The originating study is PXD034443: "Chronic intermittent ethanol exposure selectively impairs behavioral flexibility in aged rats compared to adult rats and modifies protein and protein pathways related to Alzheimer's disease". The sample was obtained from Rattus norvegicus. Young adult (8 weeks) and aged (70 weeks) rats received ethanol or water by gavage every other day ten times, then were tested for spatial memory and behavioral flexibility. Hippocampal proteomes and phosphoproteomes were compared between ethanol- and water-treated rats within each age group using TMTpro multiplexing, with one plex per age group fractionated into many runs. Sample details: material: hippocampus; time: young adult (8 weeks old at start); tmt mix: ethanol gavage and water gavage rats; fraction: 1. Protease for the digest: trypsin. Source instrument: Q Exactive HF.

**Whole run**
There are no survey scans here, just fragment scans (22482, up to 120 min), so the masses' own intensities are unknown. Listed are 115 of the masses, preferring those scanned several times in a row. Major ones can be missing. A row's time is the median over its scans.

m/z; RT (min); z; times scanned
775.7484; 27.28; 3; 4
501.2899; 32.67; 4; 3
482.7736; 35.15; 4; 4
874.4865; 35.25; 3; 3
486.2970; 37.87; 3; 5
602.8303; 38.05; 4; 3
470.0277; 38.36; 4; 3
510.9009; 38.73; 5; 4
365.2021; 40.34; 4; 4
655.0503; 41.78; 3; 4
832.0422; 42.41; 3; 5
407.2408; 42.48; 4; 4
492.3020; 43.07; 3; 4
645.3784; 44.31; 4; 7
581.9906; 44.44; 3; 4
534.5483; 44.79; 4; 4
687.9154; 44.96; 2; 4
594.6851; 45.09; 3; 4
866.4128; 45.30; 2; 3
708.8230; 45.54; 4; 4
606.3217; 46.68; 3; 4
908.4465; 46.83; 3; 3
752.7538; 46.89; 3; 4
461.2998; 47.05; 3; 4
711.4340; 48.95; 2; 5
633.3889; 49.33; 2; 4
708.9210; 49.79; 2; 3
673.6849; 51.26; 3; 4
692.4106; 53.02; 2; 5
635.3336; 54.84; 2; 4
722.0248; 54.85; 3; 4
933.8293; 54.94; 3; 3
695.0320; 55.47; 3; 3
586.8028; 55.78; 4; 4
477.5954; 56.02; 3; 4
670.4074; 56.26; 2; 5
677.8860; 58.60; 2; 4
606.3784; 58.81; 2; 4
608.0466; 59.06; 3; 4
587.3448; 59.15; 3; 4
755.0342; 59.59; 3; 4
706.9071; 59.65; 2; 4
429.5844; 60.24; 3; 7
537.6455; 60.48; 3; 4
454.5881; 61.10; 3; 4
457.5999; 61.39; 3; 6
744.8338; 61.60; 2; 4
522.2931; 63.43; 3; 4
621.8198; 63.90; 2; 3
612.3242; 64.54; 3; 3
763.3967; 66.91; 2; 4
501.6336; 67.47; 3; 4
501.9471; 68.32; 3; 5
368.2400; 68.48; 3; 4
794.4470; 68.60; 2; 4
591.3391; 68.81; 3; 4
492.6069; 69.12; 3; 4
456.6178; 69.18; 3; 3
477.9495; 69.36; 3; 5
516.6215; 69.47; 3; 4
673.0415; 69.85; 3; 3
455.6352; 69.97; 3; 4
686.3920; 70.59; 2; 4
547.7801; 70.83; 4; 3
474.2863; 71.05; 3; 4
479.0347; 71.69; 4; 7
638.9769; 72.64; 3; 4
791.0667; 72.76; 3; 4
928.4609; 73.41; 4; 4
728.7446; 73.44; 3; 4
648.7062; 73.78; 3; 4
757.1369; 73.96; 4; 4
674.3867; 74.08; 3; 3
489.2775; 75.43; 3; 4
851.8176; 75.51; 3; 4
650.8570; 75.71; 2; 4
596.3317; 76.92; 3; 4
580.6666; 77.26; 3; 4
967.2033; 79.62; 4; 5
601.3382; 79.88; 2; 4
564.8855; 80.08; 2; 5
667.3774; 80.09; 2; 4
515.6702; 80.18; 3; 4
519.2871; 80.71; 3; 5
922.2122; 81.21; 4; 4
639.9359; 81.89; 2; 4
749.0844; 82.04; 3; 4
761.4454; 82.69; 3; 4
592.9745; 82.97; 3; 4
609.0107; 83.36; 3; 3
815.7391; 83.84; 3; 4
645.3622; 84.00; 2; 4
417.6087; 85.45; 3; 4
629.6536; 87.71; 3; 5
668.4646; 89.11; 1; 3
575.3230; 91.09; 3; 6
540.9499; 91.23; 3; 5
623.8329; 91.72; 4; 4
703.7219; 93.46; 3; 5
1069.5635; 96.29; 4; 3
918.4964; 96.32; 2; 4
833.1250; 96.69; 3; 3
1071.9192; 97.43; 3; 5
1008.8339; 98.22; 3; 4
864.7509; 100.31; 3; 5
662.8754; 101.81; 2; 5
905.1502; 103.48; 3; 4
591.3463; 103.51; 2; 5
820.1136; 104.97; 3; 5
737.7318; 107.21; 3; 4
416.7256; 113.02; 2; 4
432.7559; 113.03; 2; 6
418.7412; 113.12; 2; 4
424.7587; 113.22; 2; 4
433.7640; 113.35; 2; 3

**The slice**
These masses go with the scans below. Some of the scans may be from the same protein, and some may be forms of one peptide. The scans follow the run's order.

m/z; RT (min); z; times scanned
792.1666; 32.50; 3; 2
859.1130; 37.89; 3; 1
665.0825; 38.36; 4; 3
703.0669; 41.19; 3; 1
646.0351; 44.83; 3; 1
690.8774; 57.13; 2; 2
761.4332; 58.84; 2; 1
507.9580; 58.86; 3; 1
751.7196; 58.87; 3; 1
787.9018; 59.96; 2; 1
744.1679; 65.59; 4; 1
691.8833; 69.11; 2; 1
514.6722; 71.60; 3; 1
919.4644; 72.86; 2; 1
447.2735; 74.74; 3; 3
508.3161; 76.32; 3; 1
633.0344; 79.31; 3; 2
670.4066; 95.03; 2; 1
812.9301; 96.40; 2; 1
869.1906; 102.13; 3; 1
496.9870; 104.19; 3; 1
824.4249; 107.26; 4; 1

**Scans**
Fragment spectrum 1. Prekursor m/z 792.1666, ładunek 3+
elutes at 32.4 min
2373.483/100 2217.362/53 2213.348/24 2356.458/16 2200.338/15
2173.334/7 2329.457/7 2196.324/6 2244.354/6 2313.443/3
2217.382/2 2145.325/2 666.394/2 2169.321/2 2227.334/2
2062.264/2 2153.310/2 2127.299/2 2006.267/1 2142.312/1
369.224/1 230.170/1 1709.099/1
Peak annotations: y3 at 369.224; y6 at 666.394; b7 at 1709.099; b10 at 2006.267
Hits:
- (tmtpro)-K(tmtpro)K(tmtpro)PNATRPVTPPR, 90%
Protein: Serine/threonine-protein phosphatase PP1-gamma catalytic subunit (Ppp1cc, P63088)

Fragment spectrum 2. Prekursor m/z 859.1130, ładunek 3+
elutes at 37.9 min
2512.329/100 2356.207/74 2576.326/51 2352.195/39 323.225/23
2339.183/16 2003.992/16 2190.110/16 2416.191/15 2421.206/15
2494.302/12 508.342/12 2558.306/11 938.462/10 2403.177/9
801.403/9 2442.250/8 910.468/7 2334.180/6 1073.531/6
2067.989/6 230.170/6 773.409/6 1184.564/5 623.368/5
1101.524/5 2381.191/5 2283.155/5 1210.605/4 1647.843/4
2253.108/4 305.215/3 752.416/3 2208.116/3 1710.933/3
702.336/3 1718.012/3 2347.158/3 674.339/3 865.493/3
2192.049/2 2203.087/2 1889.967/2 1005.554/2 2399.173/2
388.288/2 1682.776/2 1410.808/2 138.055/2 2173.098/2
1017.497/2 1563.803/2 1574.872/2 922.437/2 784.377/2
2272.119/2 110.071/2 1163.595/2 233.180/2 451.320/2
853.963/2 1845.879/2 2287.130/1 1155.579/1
Peak annotations: y1 at 451.320; y2 at 508.342; y3 at 623.368; y4 at 752.416; y5 at 865.493; b11 at 1563.803; b15 at 2067.989; y7-CH4SO at 1005.554; b15-CH4SO at 2003.992; imm(H) at 110.071; whole tag at 305.215
Hits:
- (tmtpro)-RGQTC(cam)VVHYTGM(ox)LEDGK(tmtpro), 90%
Protein: Peptidyl-prolyl cis-trans isomerase FKBP1A (Fkbp1a, Q62658)

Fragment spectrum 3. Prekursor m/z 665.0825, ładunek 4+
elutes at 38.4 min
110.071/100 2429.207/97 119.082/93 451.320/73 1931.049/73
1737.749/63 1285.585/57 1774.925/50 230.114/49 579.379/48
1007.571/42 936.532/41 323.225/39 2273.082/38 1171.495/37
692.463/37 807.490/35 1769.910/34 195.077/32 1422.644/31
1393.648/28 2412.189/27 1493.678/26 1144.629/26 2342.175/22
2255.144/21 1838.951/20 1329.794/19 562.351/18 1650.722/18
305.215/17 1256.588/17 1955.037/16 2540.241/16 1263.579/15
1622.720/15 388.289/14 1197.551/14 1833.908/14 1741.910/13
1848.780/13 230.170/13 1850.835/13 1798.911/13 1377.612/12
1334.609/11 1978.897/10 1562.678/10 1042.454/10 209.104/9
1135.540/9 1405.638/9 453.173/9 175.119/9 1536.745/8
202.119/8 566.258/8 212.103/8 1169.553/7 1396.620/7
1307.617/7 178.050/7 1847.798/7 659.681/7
Peak annotations: y1 at 451.320; y2 at 579.379; y3 at 692.463; y4 at 807.490; y5 at 936.532; y6 at 1007.571; y7 at 1144.629; b2 at 230.114; b17 at 1850.835; y2-NH3 at 562.351; b2-H2O at 212.103; a2 at 202.119; internal HAED at 453.173; imm(H) at 110.071; whole tag at 305.215
Hits:
- TQSSGQDGRPQEELHAEDLQK(tmtpro), 90%
Protein: Phosphatidylinositol 4-phosphate 5-kinase type-1 gamma (Pip5k1c, Q5I6B8)

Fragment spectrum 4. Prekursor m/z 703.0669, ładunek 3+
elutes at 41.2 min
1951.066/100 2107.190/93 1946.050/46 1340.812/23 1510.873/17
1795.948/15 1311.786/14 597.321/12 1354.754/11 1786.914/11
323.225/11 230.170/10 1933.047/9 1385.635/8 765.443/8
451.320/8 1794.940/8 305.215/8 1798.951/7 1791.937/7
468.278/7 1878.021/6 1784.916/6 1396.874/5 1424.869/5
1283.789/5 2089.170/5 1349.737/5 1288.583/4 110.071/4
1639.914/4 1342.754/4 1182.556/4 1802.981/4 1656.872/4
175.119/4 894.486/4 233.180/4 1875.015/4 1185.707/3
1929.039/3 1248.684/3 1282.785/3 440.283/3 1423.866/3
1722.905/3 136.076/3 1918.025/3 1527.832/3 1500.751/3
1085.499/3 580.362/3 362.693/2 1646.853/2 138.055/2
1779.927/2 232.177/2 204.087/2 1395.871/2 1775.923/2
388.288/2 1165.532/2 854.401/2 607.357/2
Peak annotations: y1 at 451.320; y2 at 580.362; y4 at 765.443; y5 at 894.486; y8 at 1510.873; y9 at 1639.914; b1 at 468.278; b2 at 597.321; b5^2 at 607.357; b6 at 1342.754; b8 at 1527.832; b9 at 1656.872; a1 at 440.283; parent at 2107.190; imm(Y) at 136.076; whole tag at 305.215
Hits:
- (tmtpro)-YEPSK(tmtpro)EGQEK(tmtpro), 90%
Protein: Phosphoinositide phospholipase C (Plcl2, F1M324)

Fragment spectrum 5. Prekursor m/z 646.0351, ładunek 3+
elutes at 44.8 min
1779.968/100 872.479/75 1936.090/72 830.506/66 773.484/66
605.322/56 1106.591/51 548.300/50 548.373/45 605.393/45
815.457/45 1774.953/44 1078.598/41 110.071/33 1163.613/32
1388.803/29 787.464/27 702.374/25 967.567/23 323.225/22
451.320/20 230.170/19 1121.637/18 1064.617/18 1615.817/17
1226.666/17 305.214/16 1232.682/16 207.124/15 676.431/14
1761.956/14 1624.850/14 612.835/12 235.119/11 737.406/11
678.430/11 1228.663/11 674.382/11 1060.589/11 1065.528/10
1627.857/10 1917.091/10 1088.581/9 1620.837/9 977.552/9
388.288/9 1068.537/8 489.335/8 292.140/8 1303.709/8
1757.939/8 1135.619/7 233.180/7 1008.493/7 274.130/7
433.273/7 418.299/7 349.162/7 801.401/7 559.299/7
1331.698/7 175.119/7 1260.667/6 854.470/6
Peak annotations: y1 at 451.320; y2 at 548.373; y3 at 605.393; y4 at 676.431; y5 at 773.484; y6 at 830.506; y7 at 967.567; y8 at 1064.617; y9 at 1121.637; y12 at 1388.803; b2 at 433.273; b3 at 548.300; b4 at 605.322; b5 at 702.374; b6 at 815.457; b7 at 872.479; b9 at 1106.591; b10 at 1163.613; b11 at 1260.667; b12 at 1331.698; b7-H2O at 854.470; b9-H2O at 1088.581; a5 at 674.382; a6 at 787.464; a9 at 1078.598; a10 at 1135.619; a12 at 1303.709; parent at 1936.090; internal PH-CO at 207.124; internal PH at 235.119; internal GPH at 292.140; internal GPHG at 349.162; internal PIGPHG at 559.299; imm(H) at 110.071; whole tag at 305.214
Hits:
- (tmtpro)-GADGPIGPHGPAGPK(tmtpro), 99%
Protein: Collagen type XXV alpha 1 chain (Col25a1, M0RAM0)

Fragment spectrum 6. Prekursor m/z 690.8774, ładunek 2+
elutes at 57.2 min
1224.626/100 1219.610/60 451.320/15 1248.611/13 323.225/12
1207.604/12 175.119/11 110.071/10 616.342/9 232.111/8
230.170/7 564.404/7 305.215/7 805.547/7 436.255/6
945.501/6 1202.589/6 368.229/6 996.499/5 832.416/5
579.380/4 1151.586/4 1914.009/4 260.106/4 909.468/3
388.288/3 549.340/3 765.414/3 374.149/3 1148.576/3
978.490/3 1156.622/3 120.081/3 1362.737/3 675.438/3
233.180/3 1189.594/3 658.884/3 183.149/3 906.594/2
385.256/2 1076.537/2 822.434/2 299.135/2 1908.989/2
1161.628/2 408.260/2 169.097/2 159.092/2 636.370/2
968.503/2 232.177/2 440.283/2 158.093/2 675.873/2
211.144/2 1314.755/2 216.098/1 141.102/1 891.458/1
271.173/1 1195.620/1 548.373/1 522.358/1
Peak annotations: y1 at 175.119; y3 at 385.256; y6 at 616.342; y8 at 832.416; y9 at 945.501; b1 at 436.255; b2 at 549.340; b3 at 636.370; b4 at 765.414; b5 at 822.434; b6 at 909.468; b7 at 996.499; y1-NH3 at 158.093; y2-NH3 at 271.173; y3-NH3 at 368.229; b6-H2O at 891.458; b7-H2O at 978.490; a1 at 408.260; a7 at 968.503; whole tag at 305.215
Hits:
- (tmtpro)-MISEGSSPIR, 99%
Protein: C-Jun-amino-terminal kinase-interacting protein 2 (Mapk8ip2, G3V9M2)

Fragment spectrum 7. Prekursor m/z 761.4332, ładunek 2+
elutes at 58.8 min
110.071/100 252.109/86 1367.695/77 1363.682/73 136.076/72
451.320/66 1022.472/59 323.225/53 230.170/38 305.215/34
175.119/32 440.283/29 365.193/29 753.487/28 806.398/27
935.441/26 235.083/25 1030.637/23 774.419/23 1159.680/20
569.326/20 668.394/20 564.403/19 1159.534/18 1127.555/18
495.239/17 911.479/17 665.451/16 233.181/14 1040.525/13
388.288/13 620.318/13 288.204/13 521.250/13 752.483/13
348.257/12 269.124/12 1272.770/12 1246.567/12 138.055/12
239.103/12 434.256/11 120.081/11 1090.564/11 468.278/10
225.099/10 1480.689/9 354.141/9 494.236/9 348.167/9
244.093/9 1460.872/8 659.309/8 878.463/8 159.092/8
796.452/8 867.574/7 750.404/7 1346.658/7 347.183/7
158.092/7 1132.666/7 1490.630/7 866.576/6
Peak annotations: y1 at 451.320; y2 at 564.403; y3 at 665.451; y4 at 752.483; b2 at 252.109; b3 at 365.193; b4 at 494.236; b2-NH3 at 235.083; b3-H2O at 347.183; b3-NH3 at 348.167; imm(H) at 110.071; imm(Y) at 136.076; whole tag at 305.215
Hits:
- NHLEYLSTLK(tmtpro), 99%
Protein: Amino acid transporter heavy chain SLC3A2 (Slc3a2, Q794F9)

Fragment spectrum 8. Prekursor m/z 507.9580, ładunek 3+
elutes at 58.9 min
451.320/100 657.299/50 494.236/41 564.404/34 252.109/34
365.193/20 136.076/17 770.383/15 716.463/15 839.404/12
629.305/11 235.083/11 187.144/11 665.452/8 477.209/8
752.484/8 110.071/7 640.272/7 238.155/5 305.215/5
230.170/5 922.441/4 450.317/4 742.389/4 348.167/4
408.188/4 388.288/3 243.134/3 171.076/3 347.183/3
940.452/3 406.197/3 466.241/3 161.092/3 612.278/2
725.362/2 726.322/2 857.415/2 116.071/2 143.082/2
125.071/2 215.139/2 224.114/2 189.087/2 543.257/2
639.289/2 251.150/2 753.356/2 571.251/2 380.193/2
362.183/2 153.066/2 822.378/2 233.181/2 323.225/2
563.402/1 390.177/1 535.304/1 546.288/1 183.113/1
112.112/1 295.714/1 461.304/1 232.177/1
Same neutral mass as scan 7, at another charge and at about the same time. Shared peaks include scan 7's b2, b3, b4, y1, y2, y3 and y4.
Peak annotations: y1 at 451.320; y2 at 564.404; y3 at 665.452; y4 at 752.484; b2 at 252.109; b3 at 365.193; b4 at 494.236; b5 at 657.299; b6 at 770.383; b7 at 857.415; b2-NH3 at 235.083; b3-H2O at 347.183; b3-NH3 at 348.167; b4-NH3 at 477.209; b5-H2O at 639.289; b5-NH3 at 640.272; b6-NH3 at 753.356; b7-H2O at 839.404; b8-H2O at 940.452; a2 at 224.114; a4 at 466.241; a5 at 629.305; a6 at 742.389; internal ST-CO at 161.092; internal ST-H2O at 171.076; internal TL-CO at 187.144; internal ST at 189.087; internal TL at 215.139; internal LE at 243.134; internal HL at 251.150; internal HLE-H2O at 362.183; internal HLE at 380.193; internal LEY at 406.197; internal HLEY at 543.257; imm(H) at 110.071; imm(Y) at 136.076; whole tag at 305.215
Hits:
- NHLEYLSTLK(tmtpro), 99%
Protein: Amino acid transporter heavy chain SLC3A2 (Slc3a2, Q794F9)

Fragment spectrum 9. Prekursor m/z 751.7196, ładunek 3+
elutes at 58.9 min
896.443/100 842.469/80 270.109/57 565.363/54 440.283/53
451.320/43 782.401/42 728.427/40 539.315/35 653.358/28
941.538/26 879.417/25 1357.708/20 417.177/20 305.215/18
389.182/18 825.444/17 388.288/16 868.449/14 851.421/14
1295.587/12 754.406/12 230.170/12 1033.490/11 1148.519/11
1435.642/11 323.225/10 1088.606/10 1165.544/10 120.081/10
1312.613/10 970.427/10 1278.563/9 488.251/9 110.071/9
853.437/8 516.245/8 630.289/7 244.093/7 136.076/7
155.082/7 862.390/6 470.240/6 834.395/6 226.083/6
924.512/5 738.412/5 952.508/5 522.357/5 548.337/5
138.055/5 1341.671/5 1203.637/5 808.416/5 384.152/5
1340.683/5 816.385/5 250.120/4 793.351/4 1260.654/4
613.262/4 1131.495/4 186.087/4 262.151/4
Peak annotations: y1 at 451.320; y2 at 565.363; y3 at 728.427; y4 at 842.469; y5 at 941.538; y6 at 1088.606; y7 at 1203.637; y8 at 1260.654; y9 at 1357.708; b2 at 539.315; b3 at 653.358; b4 at 782.401; b5 at 896.443; b8 at 1165.544; b9 at 1312.613; y2-NH3 at 548.337; y4-NH3 at 825.444; y5-NH3 at 924.512; y9-NH3 at 1340.683; b5-NH3 at 879.417; b7-NH3 at 1033.490; b8-NH3 at 1148.519; b9-NH3 at 1295.587; a1 at 440.283; a4 at 754.406; a5 at 868.449; internal PG at 155.082; internal AN at 186.087; internal NE-H2O at 226.083; internal NE at 244.093; internal PGD at 270.109; internal NPGD at 384.152; internal PGDF at 417.177; internal PGDFV at 516.245; internal PGDFVN at 630.289; imm(F) at 120.081; imm(Y) at 136.076; whole tag at 305.215
Hits:
- (tmtpro)-YANENPGDFVNYNK(tmtpro), 99%
Protein: Phosphoinositide phospholipase C (Plcl2, F1M324)

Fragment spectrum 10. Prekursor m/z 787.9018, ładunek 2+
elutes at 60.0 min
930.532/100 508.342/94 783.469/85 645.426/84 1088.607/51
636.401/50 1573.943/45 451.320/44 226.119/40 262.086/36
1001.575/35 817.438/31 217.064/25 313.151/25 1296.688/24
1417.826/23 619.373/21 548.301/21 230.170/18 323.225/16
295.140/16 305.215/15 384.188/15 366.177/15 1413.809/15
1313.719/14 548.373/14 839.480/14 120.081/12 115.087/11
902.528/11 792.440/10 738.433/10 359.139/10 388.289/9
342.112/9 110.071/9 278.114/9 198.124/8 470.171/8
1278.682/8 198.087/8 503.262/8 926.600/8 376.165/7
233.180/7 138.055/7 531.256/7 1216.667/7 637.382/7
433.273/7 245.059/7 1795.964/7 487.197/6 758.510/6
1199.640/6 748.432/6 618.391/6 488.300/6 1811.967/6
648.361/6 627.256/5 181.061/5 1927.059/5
Peak annotations: y1 at 451.320; y2 at 508.342; y3 at 636.401; y4 at 783.469; y5 at 930.532; y6 at 1001.575; y7 at 1088.607; y8 at 1216.667; y9 at 1313.719; b2 at 262.086; b3 at 359.139; b4 at 487.197; y3-H2O at 618.391; y3-NH3 at 619.373; y8-NH3 at 1199.640; y9-NH3 at 1296.688; y9-H2O^2 at 648.361; b2-CH4SO at 198.087; b2-NH3 at 245.059; b3-CH4SO at 295.140; b3-NH3 at 342.112; b4-NH3 at 470.171; b6-H2O at 627.256; internal PQ-CO at 198.124; internal PQ at 226.119; internal PQS at 313.151; internal PQSA at 384.188; internal PQSAF at 531.256; imm(F) at 120.081; whole tag at 305.215
Hits:
- M(ox)NPQSAFFQGK(tmtpro), 99%
Protein: Sterol carrier protein 2 (Scp2, P11915)

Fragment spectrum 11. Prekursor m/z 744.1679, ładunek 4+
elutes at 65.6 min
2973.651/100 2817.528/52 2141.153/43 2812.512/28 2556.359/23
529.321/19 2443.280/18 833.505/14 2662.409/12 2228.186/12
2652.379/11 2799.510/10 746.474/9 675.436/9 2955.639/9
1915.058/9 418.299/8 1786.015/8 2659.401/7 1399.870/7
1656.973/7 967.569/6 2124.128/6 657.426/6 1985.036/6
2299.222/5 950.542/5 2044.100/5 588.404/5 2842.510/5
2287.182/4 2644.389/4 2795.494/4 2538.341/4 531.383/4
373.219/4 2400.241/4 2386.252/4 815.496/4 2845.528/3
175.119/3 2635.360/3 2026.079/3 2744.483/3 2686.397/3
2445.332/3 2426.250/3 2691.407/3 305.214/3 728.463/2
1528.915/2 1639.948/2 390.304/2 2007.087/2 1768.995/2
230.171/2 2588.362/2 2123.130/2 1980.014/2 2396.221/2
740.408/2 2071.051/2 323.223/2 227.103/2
Peak annotations: y1 at 175.119; y3 at 373.219; y4 at 529.321; y8 at 967.569; y9 at 1399.870; y10 at 1528.915; y11 at 1656.973; y12 at 1786.015; y13 at 1915.058; y14 at 2044.100; y15 at 2141.153; y16 at 2228.186; y17 at 2299.222; y18 at 2386.252; y19 at 2443.280; y20 at 2556.359; b1 at 418.299; b2 at 531.383; b3 at 588.404; b4 at 675.436; b5 at 746.474; b6 at 833.505; b13 at 2007.087; b17 at 2445.332; y6-NH3 at 740.408; y8-NH3 at 950.542; y11-NH3 at 1639.948; y12-NH3 at 1768.995; y14-H2O at 2026.079; y15-H2O at 2123.130; y15-NH3 at 2124.128; y19-NH3 at 2426.250; y20-H2O at 2538.341; b4-H2O at 657.426; b5-H2O at 728.463; b6-H2O at 815.496; a1 at 390.304; parent at 2973.651; internal PE at 227.103; whole tag at 305.214
Hits:
- (tmtpro)-ILGSASPEEEQEK(tmtpro)PILDRPTR, 99%
Protein: SUZ RNA-binding domain-containing (Szrd1, Q5XIA2)

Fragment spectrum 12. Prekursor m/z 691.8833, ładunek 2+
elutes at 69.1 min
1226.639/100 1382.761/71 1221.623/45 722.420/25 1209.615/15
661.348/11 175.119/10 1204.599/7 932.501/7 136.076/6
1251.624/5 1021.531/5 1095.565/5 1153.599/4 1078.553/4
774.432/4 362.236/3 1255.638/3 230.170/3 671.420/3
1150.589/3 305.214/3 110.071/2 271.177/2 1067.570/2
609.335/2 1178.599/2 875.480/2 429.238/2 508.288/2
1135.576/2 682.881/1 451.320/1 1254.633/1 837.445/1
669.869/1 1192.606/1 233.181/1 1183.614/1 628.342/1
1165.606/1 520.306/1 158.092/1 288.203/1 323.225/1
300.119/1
Peak annotations: y1 at 175.119; y2 at 288.203; y4 at 508.288; y5 at 609.335; y6 at 722.420; y7 at 837.445; y9 at 1021.531; b1 at 362.236; b4 at 661.348; b5 at 774.432; b6 at 875.480; b7 at 932.501; b8 at 1095.565; y1-NH3 at 158.092; y2-NH3 at 271.177; a8 at 1067.570; parent-H2O^2 at 682.881; parent at 1382.761; internal PSD at 300.119; imm(Y) at 136.076; whole tag at 305.214
Hits:
- (tmtpro)-GPSDITGYIR, 99%
Protein: Phosphoinositide phospholipase C (Plcl2, F1M324)

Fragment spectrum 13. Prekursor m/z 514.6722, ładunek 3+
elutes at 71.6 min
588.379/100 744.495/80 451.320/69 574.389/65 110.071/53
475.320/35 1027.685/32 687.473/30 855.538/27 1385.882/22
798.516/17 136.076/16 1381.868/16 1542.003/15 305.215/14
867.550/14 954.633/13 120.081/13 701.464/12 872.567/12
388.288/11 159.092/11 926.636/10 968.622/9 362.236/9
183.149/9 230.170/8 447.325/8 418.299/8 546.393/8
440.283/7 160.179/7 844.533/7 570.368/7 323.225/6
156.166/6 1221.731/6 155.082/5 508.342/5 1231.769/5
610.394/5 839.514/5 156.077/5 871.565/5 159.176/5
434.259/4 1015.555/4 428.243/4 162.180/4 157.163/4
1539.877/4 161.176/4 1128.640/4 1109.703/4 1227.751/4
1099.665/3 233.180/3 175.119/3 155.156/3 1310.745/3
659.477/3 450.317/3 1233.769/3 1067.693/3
Peak annotations: y1 at 451.320; y2 at 588.379; y3 at 701.464; y4 at 798.516; y5 at 855.538; y6 at 968.622; y7 at 1067.693; b1 at 362.236; b2 at 475.320; b3 at 574.389; b4 at 687.473; b5 at 744.495; b7 at 954.633; y2-H2O at 570.368; a2 at 447.325; a3 at 546.393; a4 at 659.477; a7 at 926.636; parent at 1542.003; internal GP at 155.082; imm(H) at 110.071; whole tag at 305.215
Hits:
- (tmtpro)-GLVLGPIHK(tmtpro), 99%
Protein: Amino acid transporter heavy chain SLC3A2 (Slc3a2, Q794F9)

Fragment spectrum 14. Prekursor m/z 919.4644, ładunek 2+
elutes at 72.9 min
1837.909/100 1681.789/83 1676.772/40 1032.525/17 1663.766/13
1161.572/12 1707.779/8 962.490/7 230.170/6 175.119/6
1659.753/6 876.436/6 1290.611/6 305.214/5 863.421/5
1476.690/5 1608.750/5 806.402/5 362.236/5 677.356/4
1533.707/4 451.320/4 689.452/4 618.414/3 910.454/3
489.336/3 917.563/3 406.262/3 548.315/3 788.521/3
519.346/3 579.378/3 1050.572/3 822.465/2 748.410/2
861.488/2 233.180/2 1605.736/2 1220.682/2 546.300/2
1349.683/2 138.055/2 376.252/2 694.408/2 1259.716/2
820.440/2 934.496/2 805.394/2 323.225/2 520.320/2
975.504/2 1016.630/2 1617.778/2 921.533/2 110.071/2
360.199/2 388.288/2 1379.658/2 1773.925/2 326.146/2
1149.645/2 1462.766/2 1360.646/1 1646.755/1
Peak annotations: y1 at 175.119; y3 at 360.199; y5 at 546.300; y7 at 805.394; y8 at 876.436; y9 at 975.504; y10 at 1032.525; y12 at 1290.611; y13 at 1476.690; b1 at 362.236; b2 at 548.315; b3 at 677.356; b4 at 806.402; b5 at 863.421; b6 at 962.490; b10 at 1379.658; a2 at 520.320; a6 at 934.496; parent-H2O^2 at 910.454; parent at 1837.909; whole tag at 305.214
Hits:
- (tmtpro)-GWEEGVAQMSVGQR, 99%
Protein: Peptidyl-prolyl cis-trans isomerase FKBP1A (Fkbp1a, Q62658)

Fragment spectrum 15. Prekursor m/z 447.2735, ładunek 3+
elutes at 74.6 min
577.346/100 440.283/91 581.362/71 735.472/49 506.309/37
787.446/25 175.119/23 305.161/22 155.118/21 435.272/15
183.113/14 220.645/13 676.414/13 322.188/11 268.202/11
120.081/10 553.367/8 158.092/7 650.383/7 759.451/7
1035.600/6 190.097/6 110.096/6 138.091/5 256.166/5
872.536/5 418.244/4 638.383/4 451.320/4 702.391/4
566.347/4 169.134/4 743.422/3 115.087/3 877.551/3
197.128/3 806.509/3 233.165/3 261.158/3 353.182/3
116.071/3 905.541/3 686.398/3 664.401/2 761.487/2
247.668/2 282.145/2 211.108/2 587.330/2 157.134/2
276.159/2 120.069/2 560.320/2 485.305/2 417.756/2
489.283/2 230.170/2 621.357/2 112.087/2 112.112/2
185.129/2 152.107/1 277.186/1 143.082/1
Peak annotations: y1 at 175.119; y2 at 322.188; y3 at 435.272; y6 at 759.451; y7 at 872.536; b2 at 581.362; b5 at 905.541; y1-NH3 at 158.092; y2-NH3 at 305.161; y3-NH3 at 418.244; a1 at 440.283; a2 at 553.367; a5 at 877.551; internal LF-CO at 233.165; internal LF at 261.158; imm(R-NH3) at 112.087; imm(F) at 120.081
Hits:
- (tmtpro)-YILNPLFR, 98%
Protein: Zinc finger CCCH-type antiviral protein 1 (Zc3hav1, Q8K3Y6)

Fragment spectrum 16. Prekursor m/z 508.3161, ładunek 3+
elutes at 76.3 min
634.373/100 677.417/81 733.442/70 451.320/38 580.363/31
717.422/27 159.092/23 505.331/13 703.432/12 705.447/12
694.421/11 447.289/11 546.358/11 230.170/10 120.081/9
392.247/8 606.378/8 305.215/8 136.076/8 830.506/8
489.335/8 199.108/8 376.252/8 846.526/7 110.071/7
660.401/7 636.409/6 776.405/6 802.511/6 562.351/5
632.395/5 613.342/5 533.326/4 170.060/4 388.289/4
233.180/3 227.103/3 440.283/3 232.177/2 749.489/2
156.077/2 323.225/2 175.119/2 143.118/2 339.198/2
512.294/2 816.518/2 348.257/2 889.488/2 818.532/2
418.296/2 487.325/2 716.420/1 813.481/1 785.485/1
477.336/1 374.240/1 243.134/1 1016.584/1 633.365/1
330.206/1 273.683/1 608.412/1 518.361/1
Peak annotations: y1 at 451.320; y2 at 580.363; y3 at 677.417; b1 at 392.247; b2 at 505.331; b3 at 634.373; b4 at 733.442; b5 at 846.526; y2-H2O at 562.351; y3-H2O^2 at 330.206; b2-H2O at 487.325; a2 at 477.336; a3 at 606.378; a4 at 705.447; a5 at 818.532; internal PE-CO at 199.108; internal PE at 227.103; internal LE at 243.134; whole tag at 305.215
Hits:
- (tmtpro)-SLEVIPEK(tmtpro), 99%
Protein: Phosphoinositide phospholipase C (Plcl2, F1M324)

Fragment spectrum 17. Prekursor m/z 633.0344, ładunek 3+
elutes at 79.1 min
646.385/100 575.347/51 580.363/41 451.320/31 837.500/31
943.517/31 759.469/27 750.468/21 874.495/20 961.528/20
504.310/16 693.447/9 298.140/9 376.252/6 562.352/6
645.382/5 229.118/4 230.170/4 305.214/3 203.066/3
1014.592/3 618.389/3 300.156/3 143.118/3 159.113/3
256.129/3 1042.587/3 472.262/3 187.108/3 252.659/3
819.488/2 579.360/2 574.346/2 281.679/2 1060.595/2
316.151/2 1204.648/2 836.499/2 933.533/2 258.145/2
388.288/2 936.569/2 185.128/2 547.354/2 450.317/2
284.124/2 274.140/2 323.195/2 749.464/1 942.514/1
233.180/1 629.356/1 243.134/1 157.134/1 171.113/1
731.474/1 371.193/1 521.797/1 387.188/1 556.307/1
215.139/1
Peak annotations: y1 at 451.320; y2 at 580.363; y3 at 693.447; y4 at 750.468; y5 at 837.500; y6 at 936.569; b1 at 376.252; b2 at 504.310; b3 at 575.347; b4 at 646.385; b5 at 759.469; b6 at 874.495; b7 at 961.528; b8 at 1060.595; b10 at 1204.648; y2-H2O at 562.352; y2-H2O^2 at 281.679; y5-H2O at 819.488; b4-NH3 at 629.356; b7-H2O at 943.517; b8-H2O at 1042.587; a3 at 547.354; a4 at 618.389; a5 at 731.474; a7 at 933.533; internal GL-CO at 143.118; internal AL-CO at 157.134; internal SV-CO at 159.113; internal GL at 171.113; internal AL at 185.128; internal SV at 187.108; internal DS at 203.066; internal LE-CO at 215.139; internal LD at 229.118; internal LE at 243.134; internal SVS-H2O at 256.129; internal SGL at 258.145; internal SVS at 274.140; internal LDS-H2O at 298.140; internal ALD at 300.156; internal LDS at 316.151; internal AALD at 371.193; internal ALDS at 387.188; whole tag at 305.214
Hits:
- (tmtpro)-AQAALDSVSGLEK(tmtpro), 99%
Protein: Huntingtin-interacting protein 1-related protein (Hip1r, Q99PW9)

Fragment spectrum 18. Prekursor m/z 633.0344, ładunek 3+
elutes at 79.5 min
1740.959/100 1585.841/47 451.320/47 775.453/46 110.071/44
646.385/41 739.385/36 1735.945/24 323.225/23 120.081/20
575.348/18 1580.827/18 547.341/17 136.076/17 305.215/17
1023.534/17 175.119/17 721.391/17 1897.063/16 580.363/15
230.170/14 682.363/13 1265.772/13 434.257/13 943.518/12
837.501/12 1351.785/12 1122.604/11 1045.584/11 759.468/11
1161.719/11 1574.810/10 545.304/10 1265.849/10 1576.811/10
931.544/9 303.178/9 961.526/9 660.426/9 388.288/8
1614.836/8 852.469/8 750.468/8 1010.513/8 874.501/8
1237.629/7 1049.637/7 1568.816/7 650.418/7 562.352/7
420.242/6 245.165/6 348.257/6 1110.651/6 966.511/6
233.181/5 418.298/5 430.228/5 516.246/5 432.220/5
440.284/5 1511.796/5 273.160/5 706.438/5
The same precursor as scan 17 and at about the same time. Recurring here: that scan's b4, b5, b6, b7, y1, y2, y4 and y5.
Peak annotations: y1 at 451.320; y2 at 580.363; y4 at 750.468; y5 at 837.501; b3 at 575.348; b4 at 646.385; b5 at 759.468; b6 at 874.501; b7 at 961.526; y2-H2O at 562.352; b7-H2O at 943.518; a1 at 348.257; whole tag at 305.215
Hits:
- (tmtpro)-AQAALDSVSGLEK(tmtpro), 99%
Protein: Huntingtin-interacting protein 1-related protein (Hip1r, Q99PW9)

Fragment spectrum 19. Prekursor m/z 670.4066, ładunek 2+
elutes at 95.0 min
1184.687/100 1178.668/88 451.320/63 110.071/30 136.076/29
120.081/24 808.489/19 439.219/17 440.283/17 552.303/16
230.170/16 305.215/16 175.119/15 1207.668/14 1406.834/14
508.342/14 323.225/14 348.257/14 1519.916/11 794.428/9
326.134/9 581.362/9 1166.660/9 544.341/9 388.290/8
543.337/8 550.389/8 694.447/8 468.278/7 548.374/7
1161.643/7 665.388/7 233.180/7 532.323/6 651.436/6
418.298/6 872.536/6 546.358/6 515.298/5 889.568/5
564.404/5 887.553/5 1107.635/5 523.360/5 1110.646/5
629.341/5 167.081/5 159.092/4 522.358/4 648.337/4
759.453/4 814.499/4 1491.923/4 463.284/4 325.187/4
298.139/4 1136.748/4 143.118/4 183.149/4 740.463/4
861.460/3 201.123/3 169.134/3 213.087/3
Same neutral mass as scan 15, in a different charge state, but 20 min later. Shared peaks include scan 15's b2, y1, y6 and y7.
Peak annotations: y1 at 175.119; y4 at 532.323; y6 at 759.453; y7 at 872.536; b1 at 468.278; b2 at 581.362; b3 at 694.447; b4 at 808.489; y4-NH3 at 515.298; y5-NH3 at 629.341; a1 at 440.283; imm(F) at 120.081; imm(Y) at 136.076; whole tag at 305.215
Hits:
- (tmtpro)-YILNPLFR, 99%
Protein: Zinc finger CCCH-type antiviral protein 1 (Zc3hav1, Q8K3Y6)

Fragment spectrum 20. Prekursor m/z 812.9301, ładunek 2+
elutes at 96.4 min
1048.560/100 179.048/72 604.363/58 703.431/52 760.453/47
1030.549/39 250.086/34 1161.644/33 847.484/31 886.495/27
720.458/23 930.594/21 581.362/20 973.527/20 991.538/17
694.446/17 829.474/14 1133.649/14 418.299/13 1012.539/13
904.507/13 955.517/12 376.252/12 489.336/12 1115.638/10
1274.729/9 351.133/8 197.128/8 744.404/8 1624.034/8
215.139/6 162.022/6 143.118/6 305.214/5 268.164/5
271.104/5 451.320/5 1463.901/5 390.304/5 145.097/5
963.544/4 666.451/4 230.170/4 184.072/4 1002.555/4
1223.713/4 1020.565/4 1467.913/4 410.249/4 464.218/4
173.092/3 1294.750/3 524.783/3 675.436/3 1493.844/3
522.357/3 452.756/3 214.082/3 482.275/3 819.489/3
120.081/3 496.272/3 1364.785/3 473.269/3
Peak annotations: y1 at 179.048; y2 at 250.086; y3 at 351.133; y4 at 464.218; b1 at 376.252; b2 at 489.336; b3 at 604.363; b4 at 703.431; b5 at 760.453; b6 at 847.484; b7 at 904.507; b8 at 991.538; b9 at 1048.560; b10 at 1161.644; b11 at 1274.729; b6-H2O at 829.474; b7-H2O at 886.495; b8-H2O at 973.527; b9-H2O at 1030.549; a4 at 675.436; a6 at 819.489; a8 at 963.544; a9 at 1020.565; a10 at 1133.649; internal TA-CO at 145.097; internal TA at 173.092; internal LT-H2O at 197.128; internal LT at 215.139; whole tag at 305.214
Hits:
- (tmtpro)-ALDVGSGSGILTAC(cam), 99%
Protein: Protein-L-isoaspartate(D-aspartate) O-methyltransferase (Pcmt1, P22062)

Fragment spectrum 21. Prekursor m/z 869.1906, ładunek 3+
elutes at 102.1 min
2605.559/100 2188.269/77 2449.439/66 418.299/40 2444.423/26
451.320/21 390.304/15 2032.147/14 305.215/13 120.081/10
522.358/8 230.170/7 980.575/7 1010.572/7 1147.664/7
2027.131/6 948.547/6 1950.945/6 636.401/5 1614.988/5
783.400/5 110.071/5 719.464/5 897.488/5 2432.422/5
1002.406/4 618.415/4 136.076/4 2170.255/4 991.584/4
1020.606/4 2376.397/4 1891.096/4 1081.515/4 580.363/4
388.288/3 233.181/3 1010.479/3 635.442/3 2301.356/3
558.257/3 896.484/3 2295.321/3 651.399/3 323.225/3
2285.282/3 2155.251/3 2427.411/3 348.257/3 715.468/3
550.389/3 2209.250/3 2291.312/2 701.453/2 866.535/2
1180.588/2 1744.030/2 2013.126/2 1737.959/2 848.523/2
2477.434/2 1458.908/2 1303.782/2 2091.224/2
Peak annotations: y1 at 451.320; y2 at 580.363; y3 at 651.399; y8 at 1147.664; y12 at 1614.988; y13 at 1744.030; y14 at 1891.096; y16 at 2091.224; y17 at 2188.269; b1 at 418.299; b4 at 715.468; b6 at 991.584; b10 at 1458.908; b17 at 2155.251; y17-H2O at 2170.255; a1 at 390.304; parent at 2605.559; imm(F) at 120.081; whole tag at 305.215
Hits:
- (tmtpro)-IPSLFEIVVRPTGQLAEK(tmtpro), 99%
Protein: Zinc finger CCCH-type containing 4 (Zc3h4, A0A8I6G746)

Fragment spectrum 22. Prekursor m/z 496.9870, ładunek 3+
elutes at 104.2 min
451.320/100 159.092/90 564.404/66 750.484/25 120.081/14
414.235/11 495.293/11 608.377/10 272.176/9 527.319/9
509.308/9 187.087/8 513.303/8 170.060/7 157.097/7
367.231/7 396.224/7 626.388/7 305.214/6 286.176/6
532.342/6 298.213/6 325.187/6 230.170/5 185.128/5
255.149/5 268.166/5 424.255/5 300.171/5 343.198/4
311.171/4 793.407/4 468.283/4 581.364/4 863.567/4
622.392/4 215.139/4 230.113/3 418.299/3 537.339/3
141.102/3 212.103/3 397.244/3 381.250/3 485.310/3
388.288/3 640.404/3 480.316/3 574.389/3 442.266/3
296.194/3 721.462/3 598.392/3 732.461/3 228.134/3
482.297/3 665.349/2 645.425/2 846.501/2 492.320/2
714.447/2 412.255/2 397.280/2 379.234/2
Peak annotations: y1 at 451.320; y2 at 564.404; y3 at 750.484; y4 at 863.567; b2 at 157.097; b3 at 228.134; b5 at 442.266; b6 at 513.303; b7 at 626.388; y3-NH3^2 at 367.231; y5-NH3^2 at 480.316; b4-H2O at 311.171; b5-H2O at 424.255; b6-H2O at 495.293; b7-H2O at 608.377; b8-H2O at 721.462; a6 at 485.310; a7 at 598.392; internal LA at 185.128; internal GAT-H2O at 212.103; internal TL at 215.139; internal GAT at 230.113; internal ATL-H2O at 268.166; internal LW-CO at 272.176; internal ATL at 286.176; internal LAL at 298.213; internal LW at 300.171; internal GATL at 343.198; imm(W) at 159.092; whole tag at 305.214
Hits:
- VGATLALLWLK(tmtpro), 99%
Protein: Glycolipid transfer protein (GLTP, B0BNM9)

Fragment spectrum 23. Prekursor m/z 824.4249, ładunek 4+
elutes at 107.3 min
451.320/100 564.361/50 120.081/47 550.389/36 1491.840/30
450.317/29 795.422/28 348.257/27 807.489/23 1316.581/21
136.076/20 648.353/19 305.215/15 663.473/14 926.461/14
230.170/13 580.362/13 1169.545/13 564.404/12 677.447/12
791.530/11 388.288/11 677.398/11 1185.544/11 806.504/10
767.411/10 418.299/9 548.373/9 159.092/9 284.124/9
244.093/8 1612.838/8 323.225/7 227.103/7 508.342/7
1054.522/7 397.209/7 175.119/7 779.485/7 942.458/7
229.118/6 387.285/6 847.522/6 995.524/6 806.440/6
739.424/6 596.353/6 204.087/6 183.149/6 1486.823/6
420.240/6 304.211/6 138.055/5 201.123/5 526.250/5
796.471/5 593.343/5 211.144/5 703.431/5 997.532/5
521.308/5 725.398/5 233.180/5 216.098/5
Peak annotations: y1 at 451.320; y2 at 550.389; y3 at 663.473; y5 at 791.530; b1 at 420.240; b3 at 648.353; b4 at 795.422; b5 at 926.461; b6 at 1054.522; b7 at 1169.545; b8 at 1316.581; internal PEG at 284.124; internal PEGL at 397.209; imm(F) at 120.081; whole tag at 305.215
Hits:
- (tmtpro)-DLDFMQDM(ox)PEGLLLDSDTFGALVK(tmtpro), 90%
Protein: Phosphatidylinositol 4-phosphate 5-kinase type-1 gamma (Pip5k1c, Q5I6B8)

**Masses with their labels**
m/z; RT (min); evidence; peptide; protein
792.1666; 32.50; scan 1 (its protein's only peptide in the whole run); (tmtpro)-K(tmtpro)K(tmtpro)PNATRPVTPPR; Ppp1cc (rests on one peptide)
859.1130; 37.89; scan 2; (tmtpro)-RGQTC(cam)VVHYTGM(ox)LEDGK(tmtpro); Fkbp1a
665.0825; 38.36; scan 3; TQSSGQDGRPQEELHAEDLQK(tmtpro); Pip5k1c
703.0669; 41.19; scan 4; (tmtpro)-YEPSK(tmtpro)EGQEK(tmtpro); Plcl2
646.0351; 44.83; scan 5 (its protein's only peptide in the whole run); (tmtpro)-GADGPIGPHGPAGPK(tmtpro); Col25a1 (rests on one peptide)
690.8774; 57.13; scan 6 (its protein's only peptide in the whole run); (tmtpro)-MISEGSSPIR; Mapk8ip2 (rests on one peptide)
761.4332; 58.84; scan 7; NHLEYLSTLK(tmtpro); Slc3a2
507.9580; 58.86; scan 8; NHLEYLSTLK(tmtpro); Slc3a2
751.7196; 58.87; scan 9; (tmtpro)-YANENPGDFVNYNK(tmtpro); Plcl2
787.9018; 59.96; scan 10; M(ox)NPQSAFFQGK(tmtpro); Scp2
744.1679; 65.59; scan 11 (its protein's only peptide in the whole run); (tmtpro)-ILGSASPEEEQEK(tmtpro)PILDRPTR; Szrd1 (rests on one peptide)
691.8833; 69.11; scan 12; (tmtpro)-GPSDITGYIR; Plcl2
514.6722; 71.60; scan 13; (tmtpro)-GLVLGPIHK(tmtpro); Slc3a2
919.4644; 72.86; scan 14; (tmtpro)-GWEEGVAQMSVGQR; Fkbp1a
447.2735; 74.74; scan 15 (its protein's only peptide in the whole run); (tmtpro)-YILNPLFR; Zc3hav1 (rests on one peptide)
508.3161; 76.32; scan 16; (tmtpro)-SLEVIPEK(tmtpro); Plcl2
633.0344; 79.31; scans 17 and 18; (tmtpro)-AQAALDSVSGLEK(tmtpro); Hip1r
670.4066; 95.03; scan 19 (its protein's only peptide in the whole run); (tmtpro)-YILNPLFR; Zc3hav1 (rests on one peptide)
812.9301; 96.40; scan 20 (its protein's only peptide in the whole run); (tmtpro)-ALDVGSGSGILTAC(cam); Pcmt1 (rests on one peptide)
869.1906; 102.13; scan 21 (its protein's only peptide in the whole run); (tmtpro)-IPSLFEIVVRPTGQLAEK(tmtpro); Zc3h4 (rests on one peptide)
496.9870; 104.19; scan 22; VGATLALLWLK(tmtpro); GLTP
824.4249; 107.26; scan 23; (tmtpro)-DLDFMQDM(ox)PEGLLLDSDTFGALVK(tmtpro); Pip5k1c

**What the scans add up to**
- Scans 2 and 14: 2 peptides of Peptidyl-prolyl cis-trans isomerase FKBP1A (Fkbp1a, Q62658). These scans cover residues 19-35 and 59-72 of its 108 residues.
- Scans 3 and 23: 2 peptides of Phosphatidylinositol 4-phosphate 5-kinase type-1 gamma (Pip5k1c, Q5I6B8). These scans cover residues 277-300 and 552-572 of its 688 residues.
- Scans 4, 9, 12 and 16: 4 peptides of Phosphoinositide phospholipase C (Plcl2, F1M324). These scans cover residues 389-398, 453-462, 657-670 and 1114-1121 of its 1128 residues.
- Scans 7, 8 and 13: 2 peptides of Amino acid transporter heavy chain SLC3A2 (Slc3a2, Q794F9). These scans cover residues 139-148 and 151-159 of its 527 residues.